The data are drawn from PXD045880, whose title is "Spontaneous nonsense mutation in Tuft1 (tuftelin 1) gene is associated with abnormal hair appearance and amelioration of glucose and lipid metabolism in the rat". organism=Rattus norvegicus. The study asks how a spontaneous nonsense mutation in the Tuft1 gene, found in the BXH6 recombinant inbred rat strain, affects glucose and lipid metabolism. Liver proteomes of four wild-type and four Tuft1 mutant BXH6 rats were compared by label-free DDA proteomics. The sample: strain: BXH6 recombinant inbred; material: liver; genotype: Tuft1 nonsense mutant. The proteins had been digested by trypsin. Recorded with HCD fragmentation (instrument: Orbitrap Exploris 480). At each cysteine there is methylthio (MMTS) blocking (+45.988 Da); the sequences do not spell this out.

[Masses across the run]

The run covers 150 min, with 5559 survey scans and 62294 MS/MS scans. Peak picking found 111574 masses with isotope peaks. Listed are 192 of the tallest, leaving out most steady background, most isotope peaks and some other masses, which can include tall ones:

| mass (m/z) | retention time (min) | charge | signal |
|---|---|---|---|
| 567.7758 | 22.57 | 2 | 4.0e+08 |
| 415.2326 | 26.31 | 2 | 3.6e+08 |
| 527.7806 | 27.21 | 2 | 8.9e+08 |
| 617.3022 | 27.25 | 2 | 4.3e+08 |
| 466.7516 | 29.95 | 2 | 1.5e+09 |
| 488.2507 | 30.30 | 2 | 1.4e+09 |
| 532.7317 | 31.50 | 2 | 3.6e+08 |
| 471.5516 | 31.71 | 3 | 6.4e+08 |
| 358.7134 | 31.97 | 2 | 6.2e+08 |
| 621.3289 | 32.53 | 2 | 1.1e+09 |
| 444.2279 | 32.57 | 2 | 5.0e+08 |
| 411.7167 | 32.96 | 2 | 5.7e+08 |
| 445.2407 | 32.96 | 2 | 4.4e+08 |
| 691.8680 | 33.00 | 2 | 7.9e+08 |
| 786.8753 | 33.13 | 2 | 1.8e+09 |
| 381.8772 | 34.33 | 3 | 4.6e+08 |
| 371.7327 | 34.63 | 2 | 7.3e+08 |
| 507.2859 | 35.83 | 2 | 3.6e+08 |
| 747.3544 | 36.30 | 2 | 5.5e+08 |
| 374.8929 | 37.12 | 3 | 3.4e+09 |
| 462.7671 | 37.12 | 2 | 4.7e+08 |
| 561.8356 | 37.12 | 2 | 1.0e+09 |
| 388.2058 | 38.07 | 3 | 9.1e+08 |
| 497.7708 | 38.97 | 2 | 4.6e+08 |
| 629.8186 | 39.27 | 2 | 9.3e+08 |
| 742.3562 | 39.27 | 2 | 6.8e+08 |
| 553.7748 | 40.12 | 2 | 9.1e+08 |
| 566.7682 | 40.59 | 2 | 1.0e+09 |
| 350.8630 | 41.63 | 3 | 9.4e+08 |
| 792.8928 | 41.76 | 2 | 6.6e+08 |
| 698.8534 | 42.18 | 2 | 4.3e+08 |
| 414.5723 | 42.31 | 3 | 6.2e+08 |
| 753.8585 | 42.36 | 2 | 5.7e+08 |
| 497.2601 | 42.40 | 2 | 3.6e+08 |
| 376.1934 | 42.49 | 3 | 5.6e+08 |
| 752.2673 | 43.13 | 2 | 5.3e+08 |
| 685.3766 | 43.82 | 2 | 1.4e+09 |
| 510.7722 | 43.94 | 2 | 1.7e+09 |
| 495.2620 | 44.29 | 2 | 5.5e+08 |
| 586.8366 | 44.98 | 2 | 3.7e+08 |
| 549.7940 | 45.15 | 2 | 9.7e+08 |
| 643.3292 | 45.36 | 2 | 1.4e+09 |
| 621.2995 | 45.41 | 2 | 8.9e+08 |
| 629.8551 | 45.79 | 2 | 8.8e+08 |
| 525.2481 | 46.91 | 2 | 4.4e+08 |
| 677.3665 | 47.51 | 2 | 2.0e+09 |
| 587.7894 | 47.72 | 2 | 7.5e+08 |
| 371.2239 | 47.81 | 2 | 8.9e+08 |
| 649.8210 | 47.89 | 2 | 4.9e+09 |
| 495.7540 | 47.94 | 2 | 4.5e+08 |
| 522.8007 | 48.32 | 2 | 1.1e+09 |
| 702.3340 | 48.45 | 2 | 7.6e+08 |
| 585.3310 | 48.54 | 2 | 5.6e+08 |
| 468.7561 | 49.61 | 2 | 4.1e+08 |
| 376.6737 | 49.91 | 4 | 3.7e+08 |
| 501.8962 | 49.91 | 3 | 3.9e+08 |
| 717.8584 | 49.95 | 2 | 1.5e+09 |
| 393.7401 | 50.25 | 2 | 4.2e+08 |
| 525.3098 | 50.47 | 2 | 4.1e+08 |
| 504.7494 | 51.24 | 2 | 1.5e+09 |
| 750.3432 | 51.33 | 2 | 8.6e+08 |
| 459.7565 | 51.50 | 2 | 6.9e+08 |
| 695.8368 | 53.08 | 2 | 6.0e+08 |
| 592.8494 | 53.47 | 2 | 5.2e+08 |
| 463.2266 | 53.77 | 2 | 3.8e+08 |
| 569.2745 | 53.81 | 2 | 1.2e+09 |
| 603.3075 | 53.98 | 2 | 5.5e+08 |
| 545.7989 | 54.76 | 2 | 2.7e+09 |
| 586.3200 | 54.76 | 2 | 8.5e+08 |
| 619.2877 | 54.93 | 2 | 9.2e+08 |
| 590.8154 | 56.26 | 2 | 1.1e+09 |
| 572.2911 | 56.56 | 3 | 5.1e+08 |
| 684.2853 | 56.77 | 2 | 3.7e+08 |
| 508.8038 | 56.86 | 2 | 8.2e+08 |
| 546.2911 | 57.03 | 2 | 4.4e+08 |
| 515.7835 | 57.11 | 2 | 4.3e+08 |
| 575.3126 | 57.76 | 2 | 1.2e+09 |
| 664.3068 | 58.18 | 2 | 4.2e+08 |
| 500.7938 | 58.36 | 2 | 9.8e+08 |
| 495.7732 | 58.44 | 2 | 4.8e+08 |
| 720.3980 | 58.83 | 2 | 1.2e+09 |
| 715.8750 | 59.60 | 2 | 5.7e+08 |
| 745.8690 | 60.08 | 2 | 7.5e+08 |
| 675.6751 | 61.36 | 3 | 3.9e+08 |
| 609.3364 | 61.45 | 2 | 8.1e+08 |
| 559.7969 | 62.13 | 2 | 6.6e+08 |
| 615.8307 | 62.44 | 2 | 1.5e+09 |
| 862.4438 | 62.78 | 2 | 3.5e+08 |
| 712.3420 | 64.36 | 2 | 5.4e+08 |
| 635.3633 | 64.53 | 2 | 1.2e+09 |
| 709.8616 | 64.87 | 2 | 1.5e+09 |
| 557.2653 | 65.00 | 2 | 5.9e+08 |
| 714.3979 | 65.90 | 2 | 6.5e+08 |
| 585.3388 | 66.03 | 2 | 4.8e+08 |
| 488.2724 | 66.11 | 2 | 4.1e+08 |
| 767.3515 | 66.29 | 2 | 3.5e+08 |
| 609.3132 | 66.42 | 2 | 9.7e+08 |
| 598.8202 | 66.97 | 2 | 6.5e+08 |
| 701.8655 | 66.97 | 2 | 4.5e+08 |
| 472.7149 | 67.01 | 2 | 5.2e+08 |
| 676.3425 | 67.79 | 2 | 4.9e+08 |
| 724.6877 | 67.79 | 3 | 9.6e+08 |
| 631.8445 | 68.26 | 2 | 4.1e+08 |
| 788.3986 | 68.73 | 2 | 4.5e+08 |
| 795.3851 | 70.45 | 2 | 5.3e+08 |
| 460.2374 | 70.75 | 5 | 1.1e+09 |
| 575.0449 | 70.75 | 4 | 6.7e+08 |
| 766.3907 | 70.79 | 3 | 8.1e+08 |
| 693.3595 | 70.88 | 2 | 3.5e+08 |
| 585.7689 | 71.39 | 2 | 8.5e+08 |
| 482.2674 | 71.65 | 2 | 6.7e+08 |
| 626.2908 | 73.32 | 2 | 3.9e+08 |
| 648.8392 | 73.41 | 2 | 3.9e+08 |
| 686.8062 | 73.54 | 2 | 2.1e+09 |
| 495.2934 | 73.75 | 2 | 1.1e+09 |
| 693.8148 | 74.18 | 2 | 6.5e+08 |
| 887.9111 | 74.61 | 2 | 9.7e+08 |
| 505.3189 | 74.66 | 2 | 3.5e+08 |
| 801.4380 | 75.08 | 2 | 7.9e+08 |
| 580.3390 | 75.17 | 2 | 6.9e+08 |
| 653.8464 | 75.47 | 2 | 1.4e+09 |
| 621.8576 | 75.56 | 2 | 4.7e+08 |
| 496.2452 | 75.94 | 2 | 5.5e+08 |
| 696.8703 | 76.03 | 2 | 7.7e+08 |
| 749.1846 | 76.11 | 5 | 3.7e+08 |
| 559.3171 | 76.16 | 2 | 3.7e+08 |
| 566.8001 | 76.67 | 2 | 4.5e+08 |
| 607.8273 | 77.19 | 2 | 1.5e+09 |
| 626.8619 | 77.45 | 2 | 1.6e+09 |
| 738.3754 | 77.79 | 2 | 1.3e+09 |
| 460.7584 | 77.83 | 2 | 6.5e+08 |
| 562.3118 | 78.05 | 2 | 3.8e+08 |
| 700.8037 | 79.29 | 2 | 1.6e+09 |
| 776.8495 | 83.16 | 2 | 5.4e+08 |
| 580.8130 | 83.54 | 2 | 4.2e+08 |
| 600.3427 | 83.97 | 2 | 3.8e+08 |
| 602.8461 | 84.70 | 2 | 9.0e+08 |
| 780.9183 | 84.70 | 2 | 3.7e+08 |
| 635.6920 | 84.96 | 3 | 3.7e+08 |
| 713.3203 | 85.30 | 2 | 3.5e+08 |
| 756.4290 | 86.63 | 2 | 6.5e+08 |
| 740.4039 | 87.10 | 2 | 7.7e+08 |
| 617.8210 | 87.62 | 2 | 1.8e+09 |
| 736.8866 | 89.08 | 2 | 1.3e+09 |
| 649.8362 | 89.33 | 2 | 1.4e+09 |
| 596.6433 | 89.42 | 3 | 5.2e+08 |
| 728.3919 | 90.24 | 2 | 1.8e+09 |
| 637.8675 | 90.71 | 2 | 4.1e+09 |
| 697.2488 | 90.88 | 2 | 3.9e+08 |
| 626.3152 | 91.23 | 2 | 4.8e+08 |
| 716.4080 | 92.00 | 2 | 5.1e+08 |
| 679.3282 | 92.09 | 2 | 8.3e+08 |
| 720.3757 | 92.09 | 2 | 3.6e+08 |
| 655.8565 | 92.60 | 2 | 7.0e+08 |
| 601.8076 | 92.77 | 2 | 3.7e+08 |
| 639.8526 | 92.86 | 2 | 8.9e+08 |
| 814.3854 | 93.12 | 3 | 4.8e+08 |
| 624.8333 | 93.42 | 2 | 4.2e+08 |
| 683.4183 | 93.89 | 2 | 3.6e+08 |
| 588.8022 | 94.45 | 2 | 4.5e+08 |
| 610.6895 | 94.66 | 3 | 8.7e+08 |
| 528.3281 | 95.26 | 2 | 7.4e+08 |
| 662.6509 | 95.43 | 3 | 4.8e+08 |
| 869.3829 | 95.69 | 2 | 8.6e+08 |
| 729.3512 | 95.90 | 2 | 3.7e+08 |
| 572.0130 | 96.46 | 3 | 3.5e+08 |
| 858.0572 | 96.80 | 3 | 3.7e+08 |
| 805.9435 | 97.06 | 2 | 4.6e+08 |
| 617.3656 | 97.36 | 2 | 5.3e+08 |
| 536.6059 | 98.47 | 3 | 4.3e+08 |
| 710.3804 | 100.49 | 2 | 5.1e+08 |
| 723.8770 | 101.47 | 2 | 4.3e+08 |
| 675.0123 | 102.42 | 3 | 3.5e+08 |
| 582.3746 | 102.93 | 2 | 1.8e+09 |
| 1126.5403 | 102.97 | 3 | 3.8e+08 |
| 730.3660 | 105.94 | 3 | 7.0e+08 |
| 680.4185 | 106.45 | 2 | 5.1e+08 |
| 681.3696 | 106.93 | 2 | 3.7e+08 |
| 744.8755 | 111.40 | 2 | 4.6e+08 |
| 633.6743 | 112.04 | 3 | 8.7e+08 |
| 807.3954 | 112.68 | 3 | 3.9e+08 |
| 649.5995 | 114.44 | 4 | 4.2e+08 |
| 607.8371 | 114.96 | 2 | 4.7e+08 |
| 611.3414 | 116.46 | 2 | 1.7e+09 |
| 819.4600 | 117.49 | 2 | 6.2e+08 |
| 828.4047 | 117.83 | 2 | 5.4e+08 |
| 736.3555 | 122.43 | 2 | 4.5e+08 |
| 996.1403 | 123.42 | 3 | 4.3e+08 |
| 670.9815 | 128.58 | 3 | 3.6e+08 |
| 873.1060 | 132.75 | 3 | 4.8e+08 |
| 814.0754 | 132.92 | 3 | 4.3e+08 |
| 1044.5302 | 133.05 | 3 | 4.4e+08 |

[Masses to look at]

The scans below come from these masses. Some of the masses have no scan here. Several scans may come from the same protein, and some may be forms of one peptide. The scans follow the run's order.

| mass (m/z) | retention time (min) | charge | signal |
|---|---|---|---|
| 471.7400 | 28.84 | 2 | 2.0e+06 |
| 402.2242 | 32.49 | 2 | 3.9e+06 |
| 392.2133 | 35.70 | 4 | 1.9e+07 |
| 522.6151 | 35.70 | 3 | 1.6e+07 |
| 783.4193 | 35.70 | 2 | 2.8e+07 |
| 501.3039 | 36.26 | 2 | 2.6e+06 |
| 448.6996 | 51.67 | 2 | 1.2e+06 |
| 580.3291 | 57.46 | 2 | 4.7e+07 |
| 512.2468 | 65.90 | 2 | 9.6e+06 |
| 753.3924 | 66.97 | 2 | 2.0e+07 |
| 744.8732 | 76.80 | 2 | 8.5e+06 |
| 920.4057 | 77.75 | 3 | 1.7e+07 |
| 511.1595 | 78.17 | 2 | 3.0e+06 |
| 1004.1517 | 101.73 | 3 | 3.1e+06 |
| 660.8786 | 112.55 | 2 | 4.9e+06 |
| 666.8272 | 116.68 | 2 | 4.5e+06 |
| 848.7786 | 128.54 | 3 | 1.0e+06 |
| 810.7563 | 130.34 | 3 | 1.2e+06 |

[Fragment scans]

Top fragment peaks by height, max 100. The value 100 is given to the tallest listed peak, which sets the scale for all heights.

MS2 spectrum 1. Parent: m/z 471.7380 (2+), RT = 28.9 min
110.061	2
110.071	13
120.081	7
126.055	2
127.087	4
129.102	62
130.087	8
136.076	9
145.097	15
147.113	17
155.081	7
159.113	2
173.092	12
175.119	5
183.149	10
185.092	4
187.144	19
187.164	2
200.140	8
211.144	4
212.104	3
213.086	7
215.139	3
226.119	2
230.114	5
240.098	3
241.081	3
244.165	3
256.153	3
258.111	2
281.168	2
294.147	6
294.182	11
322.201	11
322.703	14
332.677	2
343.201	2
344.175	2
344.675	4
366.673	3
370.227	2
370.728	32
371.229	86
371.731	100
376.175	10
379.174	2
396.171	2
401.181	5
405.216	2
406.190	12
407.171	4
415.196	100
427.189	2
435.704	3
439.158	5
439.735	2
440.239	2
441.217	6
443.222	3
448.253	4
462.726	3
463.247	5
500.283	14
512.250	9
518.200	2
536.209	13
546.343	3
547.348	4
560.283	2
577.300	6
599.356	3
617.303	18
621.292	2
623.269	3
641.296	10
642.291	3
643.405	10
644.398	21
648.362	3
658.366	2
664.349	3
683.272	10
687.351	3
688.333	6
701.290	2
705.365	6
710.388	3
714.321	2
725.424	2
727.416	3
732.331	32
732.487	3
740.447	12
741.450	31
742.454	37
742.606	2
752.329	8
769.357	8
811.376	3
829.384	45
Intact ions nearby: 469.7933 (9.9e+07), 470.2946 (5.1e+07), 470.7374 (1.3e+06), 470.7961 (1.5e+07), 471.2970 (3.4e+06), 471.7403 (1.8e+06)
Explained peaks:
- 110.071: imm. H
- 120.081: imm. F
- 129.102: y1-H2O
- 130.087: y1-NH3
- 147.113: y1
- 183.149: a2
- 211.144: b2
- 294.182: y2
- 366.673: y6++
- 405.216: y3-H2O
- 407.171: int PDGH
- 415.196: y7++
- 439.158: int DGHE
- 536.209: int PDGHE
- 560.283: y4
- 617.303: y5
- 714.321: y6-H2O
- 732.331: y6
- 811.376: y7-H2O
- 829.384: y7
Best match: LPDGHEFK
Match probability: 99%
Probable co-eluting peptide: ATQEAFM[Oxidation]K, 2+, precursor 471.23. Ions: b2 173.092, y2 294.147, y3 441.217, y4 512.250, y5 641.296, y6 769.357

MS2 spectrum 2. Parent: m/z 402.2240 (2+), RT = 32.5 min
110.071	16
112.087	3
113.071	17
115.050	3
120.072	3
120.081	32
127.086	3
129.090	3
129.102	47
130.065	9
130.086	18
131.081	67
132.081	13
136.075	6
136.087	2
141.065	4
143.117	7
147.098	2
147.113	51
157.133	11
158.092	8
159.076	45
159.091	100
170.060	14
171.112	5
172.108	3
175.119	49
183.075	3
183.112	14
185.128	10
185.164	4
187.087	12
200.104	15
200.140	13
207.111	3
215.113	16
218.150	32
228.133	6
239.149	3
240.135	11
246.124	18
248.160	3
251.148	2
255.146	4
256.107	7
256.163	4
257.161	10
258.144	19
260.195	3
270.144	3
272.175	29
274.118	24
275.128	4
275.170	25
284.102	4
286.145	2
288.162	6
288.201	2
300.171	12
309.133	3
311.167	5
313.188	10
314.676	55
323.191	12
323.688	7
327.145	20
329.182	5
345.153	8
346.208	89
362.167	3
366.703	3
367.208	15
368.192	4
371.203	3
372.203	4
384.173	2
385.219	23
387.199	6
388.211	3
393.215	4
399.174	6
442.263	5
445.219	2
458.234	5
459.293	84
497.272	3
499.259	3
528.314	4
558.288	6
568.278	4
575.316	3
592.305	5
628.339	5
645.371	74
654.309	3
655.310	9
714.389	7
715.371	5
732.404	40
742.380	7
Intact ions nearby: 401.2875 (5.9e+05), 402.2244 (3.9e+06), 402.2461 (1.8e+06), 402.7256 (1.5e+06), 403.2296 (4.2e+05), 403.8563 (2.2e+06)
Explained peaks:
- 129.102: y1-H2O
- 130.086: y1-NH3
- 131.081: a2
- 141.065: b2-H2O
- 147.113: y1
- 157.133: int IA-CO
- 159.076: b2
- 159.091: imm. W
- 172.108: int AQ-CO
- 185.128: int IA
- 200.104: int AQ
- 246.124: int SW-CO
- 256.107: int SW-H2O
- 257.161: y2-H2O
- 258.144: y2-NH3
- 272.175: int WI-CO
- 274.118: int SW
- 275.170: y2
- 300.171: int WI
- 313.188: int IAQ
- 314.676: y5-NH3++
- 323.191: y5++
- 327.145: b3-H2O
- 329.182: y3-NH3
- 345.153: b3
- 346.208: y3
- 366.703: y6++
- 387.199: int SWI
- 393.215: p-H2O++
- 442.263: y4-NH3
- 458.234: b4
- 459.293: y4
- 628.339: y5-NH3
- 645.371: y5
- 714.389: y6-H2O
- 715.371: y6-NH3
- 732.404: y6
Best match: ASWIAQK
Match probability: 99%

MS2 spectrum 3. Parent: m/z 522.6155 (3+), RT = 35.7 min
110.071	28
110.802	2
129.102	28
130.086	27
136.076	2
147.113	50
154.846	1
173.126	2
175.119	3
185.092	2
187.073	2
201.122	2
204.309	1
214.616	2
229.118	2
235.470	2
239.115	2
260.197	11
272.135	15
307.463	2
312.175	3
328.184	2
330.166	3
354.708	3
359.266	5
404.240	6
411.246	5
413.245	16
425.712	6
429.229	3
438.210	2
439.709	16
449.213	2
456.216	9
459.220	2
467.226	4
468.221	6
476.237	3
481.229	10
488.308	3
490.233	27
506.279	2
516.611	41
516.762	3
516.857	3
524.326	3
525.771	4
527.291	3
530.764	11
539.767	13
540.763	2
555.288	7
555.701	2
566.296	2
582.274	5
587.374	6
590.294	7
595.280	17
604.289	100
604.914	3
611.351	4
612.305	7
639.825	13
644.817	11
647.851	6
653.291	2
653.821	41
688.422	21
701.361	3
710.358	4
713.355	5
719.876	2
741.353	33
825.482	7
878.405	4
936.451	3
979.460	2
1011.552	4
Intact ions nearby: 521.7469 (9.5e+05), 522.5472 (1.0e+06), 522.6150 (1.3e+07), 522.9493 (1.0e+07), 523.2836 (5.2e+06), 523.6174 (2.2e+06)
Explained peaks:
- 110.071: imm. H
- 129.102: y1-H2O
- 130.086: y1-NH3
- 147.113: y1
- 173.126: int TV-CO
- 185.092: int PS
- 187.073: int GE
- 201.122: int TV
- 229.118: int VE
- 239.115: int HT
- 260.197: y2
- 272.135: b2
- 328.184: int VEV
- 330.166: int TVE
- 359.266: y3
- 404.240: y7-H2O++
- 413.245: y7++
- 438.210: b4-H2O
- 439.709: b8++
- 456.216: b4
- 467.226: int EHTV
- 481.229: b9-H2O++
- 488.308: y4
- 490.233: b9++
- 506.279: y9++
- 516.611: p-H2O+++
- 527.291: a5
- 530.764: b10-H2O++
- 539.767: b10++
- 555.288: b5
- 587.374: y5
- 595.280: b6-NH3
- 604.289: b11++
- 612.305: b6
- 644.817: b12-H2O++
- 647.851: y12++
- 653.821: b12++
- 688.422: y6
- 701.361: b13-H2O++
- 710.358: b13++
- 713.355: a7
- 741.353: b7
- 825.482: y7
- 878.405: b8
- 979.460: b9
- 1011.552: y9
Best match: RDPSVGEHTVEVLK
Match probability: 99%

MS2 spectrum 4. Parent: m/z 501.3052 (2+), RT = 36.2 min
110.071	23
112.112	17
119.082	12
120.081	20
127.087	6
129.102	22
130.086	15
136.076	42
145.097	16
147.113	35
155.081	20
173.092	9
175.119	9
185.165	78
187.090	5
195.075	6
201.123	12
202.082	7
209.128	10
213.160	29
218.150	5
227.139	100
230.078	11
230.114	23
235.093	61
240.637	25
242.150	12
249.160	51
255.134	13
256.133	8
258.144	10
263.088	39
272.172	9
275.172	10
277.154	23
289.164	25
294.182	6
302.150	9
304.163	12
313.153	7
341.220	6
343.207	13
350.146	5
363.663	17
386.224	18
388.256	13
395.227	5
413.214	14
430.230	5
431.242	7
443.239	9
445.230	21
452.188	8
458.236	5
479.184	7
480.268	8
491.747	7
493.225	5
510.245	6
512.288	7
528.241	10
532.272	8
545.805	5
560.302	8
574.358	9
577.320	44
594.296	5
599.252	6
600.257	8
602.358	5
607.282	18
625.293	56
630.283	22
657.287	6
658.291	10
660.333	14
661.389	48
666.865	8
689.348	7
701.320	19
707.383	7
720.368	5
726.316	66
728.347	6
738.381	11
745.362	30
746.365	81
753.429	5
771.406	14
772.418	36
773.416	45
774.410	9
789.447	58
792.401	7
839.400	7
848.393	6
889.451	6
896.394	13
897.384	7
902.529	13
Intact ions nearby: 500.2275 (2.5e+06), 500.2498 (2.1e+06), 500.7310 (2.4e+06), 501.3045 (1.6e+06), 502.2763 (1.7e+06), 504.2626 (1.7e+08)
Explained peaks:
- 129.102: y1-H2O
- 130.086: y1-NH3
- 147.113: y1
- 185.165: a2
- 213.160: b2
- 258.144: y2-NH3
- 275.172: y2
- 341.220: b3
- 386.224: y7-H2O++
- 388.256: y3
- 395.227: y7++
- 574.358: y5
- 661.389: y6
- 772.418: y7-NH3
- 789.447: y7
- 902.529: y8
Best match: VLQSSVLQK
Match probability: 99%

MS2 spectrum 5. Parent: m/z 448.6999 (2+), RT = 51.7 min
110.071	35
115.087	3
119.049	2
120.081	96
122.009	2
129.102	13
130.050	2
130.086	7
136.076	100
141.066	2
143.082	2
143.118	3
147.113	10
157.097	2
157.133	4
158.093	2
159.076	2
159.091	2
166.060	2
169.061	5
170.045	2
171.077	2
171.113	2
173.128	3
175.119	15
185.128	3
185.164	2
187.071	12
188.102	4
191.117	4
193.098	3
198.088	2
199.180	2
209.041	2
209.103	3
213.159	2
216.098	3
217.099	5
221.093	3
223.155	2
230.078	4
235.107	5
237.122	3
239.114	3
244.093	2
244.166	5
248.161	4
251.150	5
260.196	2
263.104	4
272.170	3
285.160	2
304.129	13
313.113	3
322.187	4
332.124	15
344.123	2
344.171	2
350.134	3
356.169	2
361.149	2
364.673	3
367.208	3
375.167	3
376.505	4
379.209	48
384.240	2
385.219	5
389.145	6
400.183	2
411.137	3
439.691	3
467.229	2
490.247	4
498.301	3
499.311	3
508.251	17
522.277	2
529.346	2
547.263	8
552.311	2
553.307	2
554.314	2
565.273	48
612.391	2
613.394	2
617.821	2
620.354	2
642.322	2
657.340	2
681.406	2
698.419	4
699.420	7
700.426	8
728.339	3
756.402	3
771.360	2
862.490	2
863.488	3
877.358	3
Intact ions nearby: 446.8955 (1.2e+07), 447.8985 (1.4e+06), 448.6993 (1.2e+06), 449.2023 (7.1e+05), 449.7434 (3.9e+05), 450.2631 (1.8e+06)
Explained peaks:
- 120.081: imm. F
- 136.076: imm. Y
- 141.066: a2
- 158.093: y1-NH3
- 159.076: int GE-CO
- 169.061: b2
- 175.119: y1
- 187.071: int GE
- 193.098: int GY-CO
- 221.093: int GY
- 244.093: int GEG
- 304.129: a3
- 322.187: y2
- 332.124: b3
- 350.134: int YGE
- 361.149: a4
- 364.673: y6++
- 379.209: y3
- 389.145: b4
- 439.691: p-H2O++
- 508.251: y4
- 547.263: y5-H2O
- 565.273: y5
- 728.339: y6
Best match: [Gln->pyro-Glu]-QGYGEGFR
Match probability: 99%

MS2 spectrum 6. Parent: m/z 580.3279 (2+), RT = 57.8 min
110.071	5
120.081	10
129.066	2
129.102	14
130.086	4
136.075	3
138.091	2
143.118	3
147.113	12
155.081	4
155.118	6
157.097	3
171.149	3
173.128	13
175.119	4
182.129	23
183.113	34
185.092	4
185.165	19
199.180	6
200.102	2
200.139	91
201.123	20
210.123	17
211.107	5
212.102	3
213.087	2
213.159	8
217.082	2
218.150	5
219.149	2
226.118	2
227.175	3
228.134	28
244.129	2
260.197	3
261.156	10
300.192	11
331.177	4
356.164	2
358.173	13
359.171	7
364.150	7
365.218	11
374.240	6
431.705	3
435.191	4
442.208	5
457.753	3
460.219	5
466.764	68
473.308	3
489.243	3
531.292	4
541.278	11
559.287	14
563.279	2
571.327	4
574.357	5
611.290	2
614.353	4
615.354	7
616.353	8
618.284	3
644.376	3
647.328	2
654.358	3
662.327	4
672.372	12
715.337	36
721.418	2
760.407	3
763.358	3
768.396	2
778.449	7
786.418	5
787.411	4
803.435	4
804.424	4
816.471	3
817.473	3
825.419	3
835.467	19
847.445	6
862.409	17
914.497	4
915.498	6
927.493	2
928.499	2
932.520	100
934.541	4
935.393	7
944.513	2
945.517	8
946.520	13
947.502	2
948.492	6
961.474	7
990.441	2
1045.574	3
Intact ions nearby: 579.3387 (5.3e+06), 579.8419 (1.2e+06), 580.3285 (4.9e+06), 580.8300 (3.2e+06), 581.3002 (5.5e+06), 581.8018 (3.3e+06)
Explained peaks:
- 120.081: imm. F
- 129.102: y1-H2O
- 130.086: y1-NH3
- 147.113: y1
- 155.081: int PG
- 185.165: int VI-CO
- 200.139: a2
- 210.123: b2-H2O
- 211.107: b2-NH3
- 212.102: int PGG
- 213.159: int VI
- 228.134: b2
- 244.129: y2-NH3
- 261.156: y2
- 359.171: int PGGF
- 374.240: y3
- 460.219: int PGGFT
- 466.764: y9++
- 473.308: y4
- 559.287: int PGGFTV
- 571.327: p-H2O++
- 574.357: y5
- 721.418: y6
- 778.449: y7
- 786.418: b8
- 835.467: y8
- 915.498: y9-NH3
- 932.520: y9
Best match: QVPGGFTVINK
Match probability: 99%
Probable co-eluting peptide: SLVFPEAENR, 2+, precursor 581.30. Ions: y1 175.119, b2 201.123, b3 300.192, y4 489.243, y5 618.284, y6 715.337, y7 862.409, y8 961.474

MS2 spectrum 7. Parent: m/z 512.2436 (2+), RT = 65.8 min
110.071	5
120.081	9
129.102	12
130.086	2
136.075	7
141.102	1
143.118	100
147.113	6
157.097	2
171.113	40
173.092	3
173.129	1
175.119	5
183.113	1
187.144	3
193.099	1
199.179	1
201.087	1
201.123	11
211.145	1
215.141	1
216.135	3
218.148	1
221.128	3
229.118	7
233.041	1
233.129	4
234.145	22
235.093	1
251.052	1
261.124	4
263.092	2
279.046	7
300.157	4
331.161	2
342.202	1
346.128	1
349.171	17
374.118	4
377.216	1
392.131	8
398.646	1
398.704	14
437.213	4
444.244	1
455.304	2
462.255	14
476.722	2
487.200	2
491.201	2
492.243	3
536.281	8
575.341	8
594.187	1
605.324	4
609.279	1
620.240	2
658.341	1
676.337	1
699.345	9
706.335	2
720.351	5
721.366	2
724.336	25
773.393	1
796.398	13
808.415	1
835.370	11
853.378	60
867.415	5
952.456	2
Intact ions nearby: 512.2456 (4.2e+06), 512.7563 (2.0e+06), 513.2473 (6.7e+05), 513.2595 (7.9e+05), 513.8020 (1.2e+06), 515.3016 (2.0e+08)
Explained peaks:
- 129.102: y1-H2O
- 130.086: y1-NH3
- 143.118: a2
- 147.113: y1
- 171.113: b2
- 201.123: int VE-CO
- 216.135: y2-H2O
- 229.118: int VE
- 234.145: y2
- 251.052: int EC-CO
- 279.046: int EC
- 300.157: b3
- 331.161: y3-H2O
- 342.202: int LLD
- 349.171: y3
- 374.118: int ECL-H2O
- 392.131: int ECL
- 444.244: y4-H2O
- 462.255: y4
- 476.722: y8++
- 491.201: int VECL
- 575.341: y5
- 724.336: y6
- 835.370: y7-H2O
- 853.378: y7
- 952.456: y8
Best match: AVECLLDSK
Match probability: 90%
Probable co-eluting peptide: GVFDLDTTR, 2+, precursor 512.26. Ions: b2 157.097, y1 175.119, y3 377.216, y4 492.243, y5 605.324, y6 720.351, y7 867.415

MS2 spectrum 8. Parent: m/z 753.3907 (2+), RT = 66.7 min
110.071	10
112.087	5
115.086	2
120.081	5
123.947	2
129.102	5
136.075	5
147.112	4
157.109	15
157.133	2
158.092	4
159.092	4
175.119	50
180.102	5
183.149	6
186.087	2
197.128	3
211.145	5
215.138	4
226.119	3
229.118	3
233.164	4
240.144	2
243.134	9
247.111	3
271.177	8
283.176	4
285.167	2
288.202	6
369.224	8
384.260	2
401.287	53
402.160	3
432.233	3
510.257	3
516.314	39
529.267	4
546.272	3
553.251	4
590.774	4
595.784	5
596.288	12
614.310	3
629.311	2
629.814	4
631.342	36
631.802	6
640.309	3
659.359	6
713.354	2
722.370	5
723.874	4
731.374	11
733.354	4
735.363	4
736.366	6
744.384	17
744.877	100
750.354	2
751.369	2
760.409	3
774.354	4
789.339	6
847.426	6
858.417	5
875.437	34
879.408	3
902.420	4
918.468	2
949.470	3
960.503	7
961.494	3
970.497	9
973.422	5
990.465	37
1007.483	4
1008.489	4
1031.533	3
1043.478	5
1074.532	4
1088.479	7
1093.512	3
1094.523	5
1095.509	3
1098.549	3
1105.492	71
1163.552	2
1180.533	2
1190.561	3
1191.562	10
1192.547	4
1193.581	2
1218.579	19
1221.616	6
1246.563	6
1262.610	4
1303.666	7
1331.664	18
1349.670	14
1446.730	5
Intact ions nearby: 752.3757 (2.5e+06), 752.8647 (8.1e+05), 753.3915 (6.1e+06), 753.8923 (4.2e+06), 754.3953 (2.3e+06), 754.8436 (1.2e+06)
Explained peaks:
- 112.087: imm. R-NH3
- 120.081: imm. F
- 157.109: y1-H2O
- 158.092: y1-NH3
- 175.119: y1
- 197.128: int LT-H2O
- 215.138: int LT
- 229.118: int DL
- 271.177: y2-NH3
- 285.167: b2
- 288.202: y2
- 384.260: y3-NH3
- 401.287: y3
- 432.233: b3
- 516.314: y4
- 529.267: y9-NH3++
- 546.272: b4
- 553.251: b9++
- 614.310: y5-NH3
- 631.342: y5
- 659.359: b5
- 744.384: p-H2O++
- 744.877: p-NH3++
- 760.409: b6
- 847.426: y7
- 858.417: b7-NH3
- 875.437: b7
- 960.503: y8
- 973.422: b8-NH3
- 990.465: b8
- 1074.532: y9
- 1088.479: b9-NH3
- 1105.492: b9
- 1218.579: b10
- 1221.616: y10
- 1303.666: a11
- 1331.664: b11
- 1349.670: y11
Best match: RQFNLTDDDLLR
Match probability: 99%

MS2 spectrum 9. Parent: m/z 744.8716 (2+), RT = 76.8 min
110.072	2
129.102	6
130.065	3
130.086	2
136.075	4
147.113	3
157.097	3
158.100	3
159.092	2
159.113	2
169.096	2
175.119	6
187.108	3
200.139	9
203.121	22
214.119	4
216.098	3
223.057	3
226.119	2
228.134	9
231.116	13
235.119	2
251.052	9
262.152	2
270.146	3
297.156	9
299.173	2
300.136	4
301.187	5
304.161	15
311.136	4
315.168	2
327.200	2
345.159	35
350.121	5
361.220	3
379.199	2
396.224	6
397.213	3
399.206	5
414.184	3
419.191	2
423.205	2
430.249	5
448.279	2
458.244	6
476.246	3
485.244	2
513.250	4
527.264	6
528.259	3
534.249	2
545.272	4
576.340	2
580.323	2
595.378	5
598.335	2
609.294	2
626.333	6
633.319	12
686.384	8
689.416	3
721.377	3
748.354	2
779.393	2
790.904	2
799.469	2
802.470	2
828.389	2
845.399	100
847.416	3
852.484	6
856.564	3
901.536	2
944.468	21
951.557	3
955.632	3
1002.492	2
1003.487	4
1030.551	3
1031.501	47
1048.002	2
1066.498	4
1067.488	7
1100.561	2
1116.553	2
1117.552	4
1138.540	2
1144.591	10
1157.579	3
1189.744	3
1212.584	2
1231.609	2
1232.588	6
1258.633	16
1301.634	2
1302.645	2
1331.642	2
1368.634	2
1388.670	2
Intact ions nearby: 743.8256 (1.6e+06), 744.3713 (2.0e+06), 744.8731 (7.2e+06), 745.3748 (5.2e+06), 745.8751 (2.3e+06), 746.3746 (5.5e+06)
Explained peaks:
- 159.113: int SV-CO
- 169.096: int SV-H2O
- 175.119: y1
- 187.108: int SV
- 200.139: int NL-CO
- 203.121: a2
- 214.119: int VN
- 228.134: int NL
- 231.116: b2
- 297.156: int NLS-H2O
- 304.161: y2
- 315.168: int NLS
- 345.159: b3
- 419.191: y3
- 423.205: y7++
- 430.249: a4
- 458.244: b4
- 527.264: b5-H2O
- 545.272: b5
- 626.333: b6-H2O
- 633.319: y5
- 748.354: y6
- 845.399: y7
- 944.468: y8
- 1031.501: y9
- 1144.591: y10
- 1258.633: y11
Best match: MVNLSVPDTIDER
Match probability: 99%

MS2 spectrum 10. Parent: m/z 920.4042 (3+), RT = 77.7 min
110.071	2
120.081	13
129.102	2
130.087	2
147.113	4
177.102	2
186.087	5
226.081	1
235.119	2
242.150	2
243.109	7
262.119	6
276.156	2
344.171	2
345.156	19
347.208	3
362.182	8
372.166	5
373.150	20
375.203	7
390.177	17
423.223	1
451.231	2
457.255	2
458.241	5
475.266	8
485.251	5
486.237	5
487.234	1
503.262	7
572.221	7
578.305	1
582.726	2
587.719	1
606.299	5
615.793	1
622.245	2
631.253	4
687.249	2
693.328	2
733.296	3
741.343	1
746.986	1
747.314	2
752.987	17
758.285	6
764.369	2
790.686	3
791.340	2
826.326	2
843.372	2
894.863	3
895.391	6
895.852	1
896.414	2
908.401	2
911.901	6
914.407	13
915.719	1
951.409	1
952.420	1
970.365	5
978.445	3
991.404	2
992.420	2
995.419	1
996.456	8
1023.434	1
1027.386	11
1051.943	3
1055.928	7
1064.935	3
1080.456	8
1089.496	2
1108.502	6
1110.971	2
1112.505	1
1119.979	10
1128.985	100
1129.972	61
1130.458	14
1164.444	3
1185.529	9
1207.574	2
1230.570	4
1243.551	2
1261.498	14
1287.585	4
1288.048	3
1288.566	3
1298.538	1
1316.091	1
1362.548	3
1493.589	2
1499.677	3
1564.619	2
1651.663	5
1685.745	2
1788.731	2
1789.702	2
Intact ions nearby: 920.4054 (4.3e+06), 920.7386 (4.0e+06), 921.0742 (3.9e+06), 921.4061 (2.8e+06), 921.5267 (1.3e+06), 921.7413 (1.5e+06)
Explained peaks:
- 110.071: imm. H
- 120.081: imm. F
- 129.102: y1-H2O
- 130.087: y1-NH3
- 147.113: y1
- 186.087: b2
- 226.081: b3-NH3
- 235.119: int PH
- 243.109: b3
- 262.119: int GGF
- 276.156: y2
- 362.182: a4
- 372.166: b4-H2O
- 373.150: b4-NH3
- 375.203: int GGFL
- 390.177: b4
- 423.223: y3
- 475.266: a5
- 485.251: b5-H2O
- 486.237: b5-NH3
- 503.262: b5
- 572.221: y4
- 582.726: y10++
- 622.245: y11-H2O++
- 631.253: y11++
- 687.249: y5
- 741.343: b16-NH3++
- 758.285: y6
- 826.326: y15++
- 894.863: y16++
- 914.407: p-H2O+++
- 951.409: y17++
- 970.365: y8
- 1023.434: y19++
- 1027.386: y9
- 1051.943: y20++
- 1080.456: y21++
- 1119.979: y22-H2O++
- 1128.985: y22++
- 1164.444: y10
- 1185.529: y23++
- 1261.498: y11
- 1298.538: b26-NH3++
- 1316.091: y26++
- 1362.548: y12
- 1493.589: y13
- 1564.619: y14
- 1651.663: y15
- 1788.731: y16
Best match: QGGFLPGGGSLHSAMTPHGPDADCFEK
Match probability: 99%

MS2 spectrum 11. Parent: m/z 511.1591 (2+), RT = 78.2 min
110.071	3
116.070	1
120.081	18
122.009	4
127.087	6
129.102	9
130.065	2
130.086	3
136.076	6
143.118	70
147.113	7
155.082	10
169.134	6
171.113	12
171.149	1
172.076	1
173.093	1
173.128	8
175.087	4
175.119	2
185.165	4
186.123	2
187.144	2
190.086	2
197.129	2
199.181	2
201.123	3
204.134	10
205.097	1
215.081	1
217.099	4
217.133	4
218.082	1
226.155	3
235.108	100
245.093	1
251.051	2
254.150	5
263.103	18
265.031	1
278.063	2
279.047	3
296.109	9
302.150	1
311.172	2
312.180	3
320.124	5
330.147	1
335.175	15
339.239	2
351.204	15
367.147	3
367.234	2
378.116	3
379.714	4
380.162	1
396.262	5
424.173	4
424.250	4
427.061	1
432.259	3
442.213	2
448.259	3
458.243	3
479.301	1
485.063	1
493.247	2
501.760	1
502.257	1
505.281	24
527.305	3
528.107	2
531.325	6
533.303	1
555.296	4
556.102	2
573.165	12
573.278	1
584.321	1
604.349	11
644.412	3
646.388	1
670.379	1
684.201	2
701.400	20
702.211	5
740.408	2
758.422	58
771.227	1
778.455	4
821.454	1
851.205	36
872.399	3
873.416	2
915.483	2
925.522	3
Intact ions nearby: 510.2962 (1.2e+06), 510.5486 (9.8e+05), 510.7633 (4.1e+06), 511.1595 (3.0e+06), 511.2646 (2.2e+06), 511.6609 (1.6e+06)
Explained peaks:
- 129.102: y1-H2O
- 130.086: y1-NH3
- 143.118: a2
- 147.113: y1
- 171.113: b2
- 278.063: int CGA
- 296.109: y2
- 367.147: y3
- 424.173: y4
- 427.061: int CGAC
- 485.063: int CECG
- 573.165: y5
- 684.201: y6-H2O
- 702.211: y6
- 851.205: y7
Best match: GICECGACK
Match probability: 99%
Probable co-eluting peptide: DFGPVGIMGK, 2+, precursor 510.76. Ions: y2 204.134, b2 263.103, b3 320.124, y3 335.175, y4 448.259, y5 505.281, y6 604.349, y7 701.400, y8 758.422

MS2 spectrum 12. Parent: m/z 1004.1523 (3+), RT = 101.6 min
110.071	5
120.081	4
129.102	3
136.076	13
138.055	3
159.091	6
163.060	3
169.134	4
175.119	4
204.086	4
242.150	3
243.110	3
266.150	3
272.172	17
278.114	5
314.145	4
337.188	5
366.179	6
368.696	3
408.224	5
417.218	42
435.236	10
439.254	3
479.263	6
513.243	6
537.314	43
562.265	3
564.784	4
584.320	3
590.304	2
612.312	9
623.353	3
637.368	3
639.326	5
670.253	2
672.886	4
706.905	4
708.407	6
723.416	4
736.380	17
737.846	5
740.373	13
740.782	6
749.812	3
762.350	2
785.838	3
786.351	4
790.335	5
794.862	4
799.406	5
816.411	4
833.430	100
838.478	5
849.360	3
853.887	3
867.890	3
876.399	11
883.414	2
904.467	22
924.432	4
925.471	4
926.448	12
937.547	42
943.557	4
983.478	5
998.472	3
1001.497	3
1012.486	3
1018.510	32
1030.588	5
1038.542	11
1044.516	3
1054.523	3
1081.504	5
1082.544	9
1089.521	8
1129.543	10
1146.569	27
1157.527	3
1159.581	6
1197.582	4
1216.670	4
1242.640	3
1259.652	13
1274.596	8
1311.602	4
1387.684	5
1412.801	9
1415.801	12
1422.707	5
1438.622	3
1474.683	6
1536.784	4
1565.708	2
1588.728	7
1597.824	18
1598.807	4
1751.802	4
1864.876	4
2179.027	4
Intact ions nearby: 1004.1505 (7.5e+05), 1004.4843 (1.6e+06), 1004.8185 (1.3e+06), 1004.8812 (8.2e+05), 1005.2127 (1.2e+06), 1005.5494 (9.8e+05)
Explained peaks:
- 110.071: imm. H
- 120.081: imm. F
- 136.076: imm. Y
- 159.091: imm. W
- 175.119: y1
- 242.150: int LQ
- 243.110: int QN
- 266.150: int APP
- 272.172: y2
- 278.114: int NY
- 314.145: int QNA
- 366.179: b3
- 368.696: y6++
- 417.218: y7++
- 435.236: y3
- 513.243: b4
- 562.265: int PPGFY
- 584.320: a5
- 612.312: b5
- 639.326: y5
- 736.380: y6
- 737.846: b12++
- 740.373: b6
- 786.351: b13-NH3++
- 794.862: b13++
- 816.411: y7-NH3
- 833.430: y7
- 867.890: b14-NH3++
- 876.399: b14++
- 904.467: y8
- 924.432: b15-NH3++
- 926.448: b7
- 983.478: b8
- 998.472: p-NH3+++
- 1001.497: y9-NH3
- 1018.510: y9
- 1082.544: b9
- 1089.521: b18++
- 1129.543: y10-NH3
- 1146.569: y10
- 1197.582: b10
- 1242.640: y11-NH3
- 1259.652: y11
- 1311.602: b11
- 1422.707: y12
- 1474.683: b12
- 1536.784: y13
- 1588.728: b13
- 1751.802: b14
- 1864.876: b15
Best match: VEHFVQWGVDNYNYLQNAPPGFYPR
Match probability: 99%

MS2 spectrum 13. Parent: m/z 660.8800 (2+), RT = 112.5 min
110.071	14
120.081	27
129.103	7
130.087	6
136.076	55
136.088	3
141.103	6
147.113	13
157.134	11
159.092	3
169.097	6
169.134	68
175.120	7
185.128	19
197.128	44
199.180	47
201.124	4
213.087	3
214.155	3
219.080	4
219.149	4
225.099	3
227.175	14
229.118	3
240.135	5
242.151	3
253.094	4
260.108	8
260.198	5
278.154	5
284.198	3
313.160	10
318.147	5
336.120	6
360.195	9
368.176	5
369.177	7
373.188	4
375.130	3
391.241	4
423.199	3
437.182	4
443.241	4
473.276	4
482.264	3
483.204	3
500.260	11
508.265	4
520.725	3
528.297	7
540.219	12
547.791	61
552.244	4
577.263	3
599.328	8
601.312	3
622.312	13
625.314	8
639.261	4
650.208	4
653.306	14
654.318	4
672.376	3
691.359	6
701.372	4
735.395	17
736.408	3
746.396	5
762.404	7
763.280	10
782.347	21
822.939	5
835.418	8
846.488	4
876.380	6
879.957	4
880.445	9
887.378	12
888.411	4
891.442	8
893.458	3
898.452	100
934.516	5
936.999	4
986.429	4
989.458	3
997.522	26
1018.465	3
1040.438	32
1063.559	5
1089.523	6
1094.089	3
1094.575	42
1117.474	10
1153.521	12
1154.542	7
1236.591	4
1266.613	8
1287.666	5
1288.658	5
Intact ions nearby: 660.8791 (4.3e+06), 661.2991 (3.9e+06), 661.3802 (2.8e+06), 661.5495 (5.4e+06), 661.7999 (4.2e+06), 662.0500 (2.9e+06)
Explained peaks:
- 129.103: y1-H2O
- 130.087: y1-NH3
- 136.076: imm. Y
- 147.113: y1
- 199.180: a2
- 227.175: b2
- 260.198: y2
- 360.195: int PVY
- 473.276: int LPVY
- 508.265: y4
- 547.791: y9++
- 622.312: y5
- 735.395: y6
- 898.452: y7
- 997.522: y8
- 1094.575: y9
Best match: LLPVYLNCVLK
Match probability: 99%

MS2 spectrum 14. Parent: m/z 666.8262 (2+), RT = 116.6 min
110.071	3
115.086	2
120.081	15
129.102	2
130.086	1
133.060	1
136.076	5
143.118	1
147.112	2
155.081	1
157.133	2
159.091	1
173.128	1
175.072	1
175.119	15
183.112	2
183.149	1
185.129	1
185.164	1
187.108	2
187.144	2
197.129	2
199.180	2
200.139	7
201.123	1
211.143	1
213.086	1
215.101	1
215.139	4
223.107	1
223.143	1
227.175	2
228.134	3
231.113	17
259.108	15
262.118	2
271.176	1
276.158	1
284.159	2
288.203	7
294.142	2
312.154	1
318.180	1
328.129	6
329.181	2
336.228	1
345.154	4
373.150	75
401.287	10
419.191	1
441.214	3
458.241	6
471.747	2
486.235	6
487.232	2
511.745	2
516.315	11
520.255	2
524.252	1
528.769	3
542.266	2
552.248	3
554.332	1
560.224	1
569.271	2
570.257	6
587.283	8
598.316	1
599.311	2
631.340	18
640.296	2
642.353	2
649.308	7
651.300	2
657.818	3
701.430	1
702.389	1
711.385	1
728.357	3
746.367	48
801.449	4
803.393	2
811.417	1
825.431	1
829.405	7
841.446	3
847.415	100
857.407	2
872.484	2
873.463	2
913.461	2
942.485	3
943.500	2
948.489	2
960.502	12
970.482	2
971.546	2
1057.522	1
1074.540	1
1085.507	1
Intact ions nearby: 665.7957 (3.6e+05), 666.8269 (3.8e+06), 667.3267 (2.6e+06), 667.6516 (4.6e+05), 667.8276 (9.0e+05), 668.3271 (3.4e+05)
Against scan 8, the neutral mass is about 173.13 Da lighter. The peaks in common include scan 8's y1, y2, y3, y4, y5, y7, y8 and y9. Moved by the same mass: scan 8's b3 to 259.108 (b2 here), b4 to 373.150 (b3 here), b5 to 486.235 (b4 here), b6 to 587.283 (b5 here).
Explained peaks:
- 120.081: imm. F
- 175.119: y1
- 187.144: int LT-CO
- 197.129: int LT-H2O
- 199.180: int LL-CO
- 200.139: int NL-CO
- 215.139: int LT
- 227.175: int LL
- 228.134: int NL
- 231.113: a2
- 259.108: b2
- 262.118: int FN
- 271.176: y2-NH3
- 288.203: y2
- 329.181: int NLT
- 345.154: a3
- 373.150: b3
- 401.287: y3
- 458.241: a4
- 471.747: y8-H2O++
- 486.235: b4
- 516.315: y4
- 528.769: y9-H2O++
- 569.271: b5-H2O
- 570.257: b5-NH3
- 587.283: b5
- 631.340: y5
- 657.818: p-H2O++
- 728.357: y6-H2O
- 746.367: y6
- 829.405: y7-H2O
- 847.415: y7
- 942.485: y8-H2O
- 960.502: y8
- 1057.522: y9-NH3
- 1074.540: y9
Best match: [Gln->pyro-Glu]-QFNLTDDDLLR
Match probability: 99%

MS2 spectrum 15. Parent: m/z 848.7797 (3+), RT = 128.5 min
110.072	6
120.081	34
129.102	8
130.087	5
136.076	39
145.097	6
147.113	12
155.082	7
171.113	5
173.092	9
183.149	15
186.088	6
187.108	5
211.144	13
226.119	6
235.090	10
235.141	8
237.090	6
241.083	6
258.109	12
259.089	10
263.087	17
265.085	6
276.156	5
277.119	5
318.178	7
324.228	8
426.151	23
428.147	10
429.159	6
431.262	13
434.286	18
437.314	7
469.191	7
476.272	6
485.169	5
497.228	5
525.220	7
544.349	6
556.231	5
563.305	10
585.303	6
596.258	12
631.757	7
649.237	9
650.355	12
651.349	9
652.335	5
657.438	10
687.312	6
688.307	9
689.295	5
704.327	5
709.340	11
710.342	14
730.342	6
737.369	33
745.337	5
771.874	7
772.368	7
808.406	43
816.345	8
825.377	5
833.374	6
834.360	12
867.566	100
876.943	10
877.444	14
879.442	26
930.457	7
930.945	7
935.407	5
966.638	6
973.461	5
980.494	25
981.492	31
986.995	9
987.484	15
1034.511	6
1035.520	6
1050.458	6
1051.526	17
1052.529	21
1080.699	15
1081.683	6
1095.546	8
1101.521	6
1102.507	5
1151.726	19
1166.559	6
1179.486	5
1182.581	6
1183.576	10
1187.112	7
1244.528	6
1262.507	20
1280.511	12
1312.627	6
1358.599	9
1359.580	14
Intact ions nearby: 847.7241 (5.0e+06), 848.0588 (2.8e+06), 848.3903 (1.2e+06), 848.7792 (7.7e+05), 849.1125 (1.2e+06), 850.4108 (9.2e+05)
Explained peaks:
- 129.102: y1-H2O
- 130.087: y1-NH3
- 147.113: y1
- 241.083: b2-H2O
- 259.089: b2
- 318.178: y3
- 324.228: int PIL
- 431.262: y4
- 434.286: y8++
- 437.314: int PILI
- 469.191: b4-H2O
- 544.349: y5
- 556.231: b5-H2O
- 657.438: y6
- 687.312: b6
- 816.345: b7-H2O
- 834.360: b7
- 867.566: y8
- 935.407: b8
- 966.638: y9
- 1080.699: y10
- 1151.726: y11
- 1179.486: b10
- 1262.507: b11-H2O
- 1280.511: b11
Best match: EELDSLM[Oxidation]TDETIANVPILILGNK
Match probability: 99%

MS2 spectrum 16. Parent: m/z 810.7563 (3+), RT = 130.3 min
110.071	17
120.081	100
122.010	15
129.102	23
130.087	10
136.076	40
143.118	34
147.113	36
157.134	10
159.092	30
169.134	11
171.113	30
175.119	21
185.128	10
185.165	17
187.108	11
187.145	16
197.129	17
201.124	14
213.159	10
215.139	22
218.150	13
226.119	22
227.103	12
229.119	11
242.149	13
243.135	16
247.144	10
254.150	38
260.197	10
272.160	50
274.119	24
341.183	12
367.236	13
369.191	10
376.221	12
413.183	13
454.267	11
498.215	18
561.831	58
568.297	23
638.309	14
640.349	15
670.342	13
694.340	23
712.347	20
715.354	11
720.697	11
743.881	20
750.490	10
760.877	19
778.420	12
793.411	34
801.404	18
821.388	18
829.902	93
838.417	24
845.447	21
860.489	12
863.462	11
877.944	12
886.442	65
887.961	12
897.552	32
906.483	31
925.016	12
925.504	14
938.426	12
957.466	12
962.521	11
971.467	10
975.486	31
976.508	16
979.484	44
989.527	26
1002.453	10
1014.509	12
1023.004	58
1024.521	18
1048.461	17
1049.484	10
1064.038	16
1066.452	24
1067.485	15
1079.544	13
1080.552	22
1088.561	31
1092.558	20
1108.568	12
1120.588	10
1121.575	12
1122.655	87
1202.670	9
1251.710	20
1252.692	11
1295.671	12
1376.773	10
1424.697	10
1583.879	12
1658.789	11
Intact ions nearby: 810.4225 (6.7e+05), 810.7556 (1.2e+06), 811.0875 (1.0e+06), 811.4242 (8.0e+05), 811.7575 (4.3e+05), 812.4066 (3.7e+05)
Explained peaks:
- 110.071: imm. H
- 129.102: y1-H2O
- 130.087: y1-NH3
- 143.118: a2
- 147.113: y1
- 159.092: imm. W
- 171.113: b2
- 201.124: y2-NH3
- 218.150: y2
- 254.150: b3-H2O
- 272.160: b3
- 367.236: b4-H2O
- 376.221: y4
- 454.267: b5-H2O
- 638.309: y6
- 640.349: b6-H2O
- 743.881: y14++
- 801.404: y15++
- 821.388: y8-NH3
- 829.902: y16++
- 838.417: y8
- 877.944: y17-NH3++
- 886.442: y17++
- 887.961: b17-NH3++
- 957.466: y9-H2O
- 975.486: y9
- 979.484: y18++
- 1023.004: y19++
- 1079.544: y20++
- 1088.561: y10
- 1658.789: y16
Best match: GLTLSWIGDGNNILHSIMMSAAK selected as M+1
Match probability: 90%

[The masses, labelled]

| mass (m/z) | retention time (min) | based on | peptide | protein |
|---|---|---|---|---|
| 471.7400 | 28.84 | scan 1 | LPDGHEFK | Lgals1 |
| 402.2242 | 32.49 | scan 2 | ASWIAQK | Ctbs |
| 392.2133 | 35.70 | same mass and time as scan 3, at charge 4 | RDPSVGEHTVEVLK | Amacr |
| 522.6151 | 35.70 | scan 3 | RDPSVGEHTVEVLK | Amacr |
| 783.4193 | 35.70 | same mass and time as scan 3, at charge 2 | RDPSVGEHTVEVLK | Amacr |
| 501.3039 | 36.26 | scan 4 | VLQSSVLQK | Mylk |
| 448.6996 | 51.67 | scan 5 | [Gln->pyro-Glu]-QGYGEGFR | Sar1b |
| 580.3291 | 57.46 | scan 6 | QVPGGFTVINK | Hgd |
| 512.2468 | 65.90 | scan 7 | AVECLLDSK | Sec62 |
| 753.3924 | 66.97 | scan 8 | RQFNLTDDDLLR | Gbe1 |
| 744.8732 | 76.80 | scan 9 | MVNLSVPDTIDER | Lcp1 |
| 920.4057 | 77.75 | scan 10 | QGGFLPGGGSLHSAMTPHGPDADCFEK | Hgd |
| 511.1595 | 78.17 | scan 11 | GICECGACK | Itgb1 |
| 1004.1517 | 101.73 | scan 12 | VEHFVQWGVDNYNYLQNAPPGFYPR | Apoo |
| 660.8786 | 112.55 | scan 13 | LLPVYLNCVLK | Sec24c |
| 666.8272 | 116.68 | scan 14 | [Gln->pyro-Glu]-QFNLTDDDLLR | Gbe1 |
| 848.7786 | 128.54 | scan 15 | EELDSLM[Oxidation]TDETIANVPILILGNK | Sar1b |
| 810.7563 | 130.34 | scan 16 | GLTLSWIGDGNNILHSIMMSAAK selected as M+1 | Otc |

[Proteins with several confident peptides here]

- Scans 5 and 15: 2 peptides of Small COPII coat GTPase SAR1B (Sar1b, Q5HZY2). These scans cover residues 113-135 and 184-191 of its 198 residues.
- Scans 6 and 10: 2 peptides of Homogentisate 1,2-dioxygenase (Hgd, A6IR88). These scans cover residues 238-248 and 354-380 of its 445 residues.
- Scans 8 and 14: 2 peptides of 1,4-alpha-glucan branching enzyme (Gbe1, A0A0G2JTB2). These scans cover residues 590-601 of its 727 residues.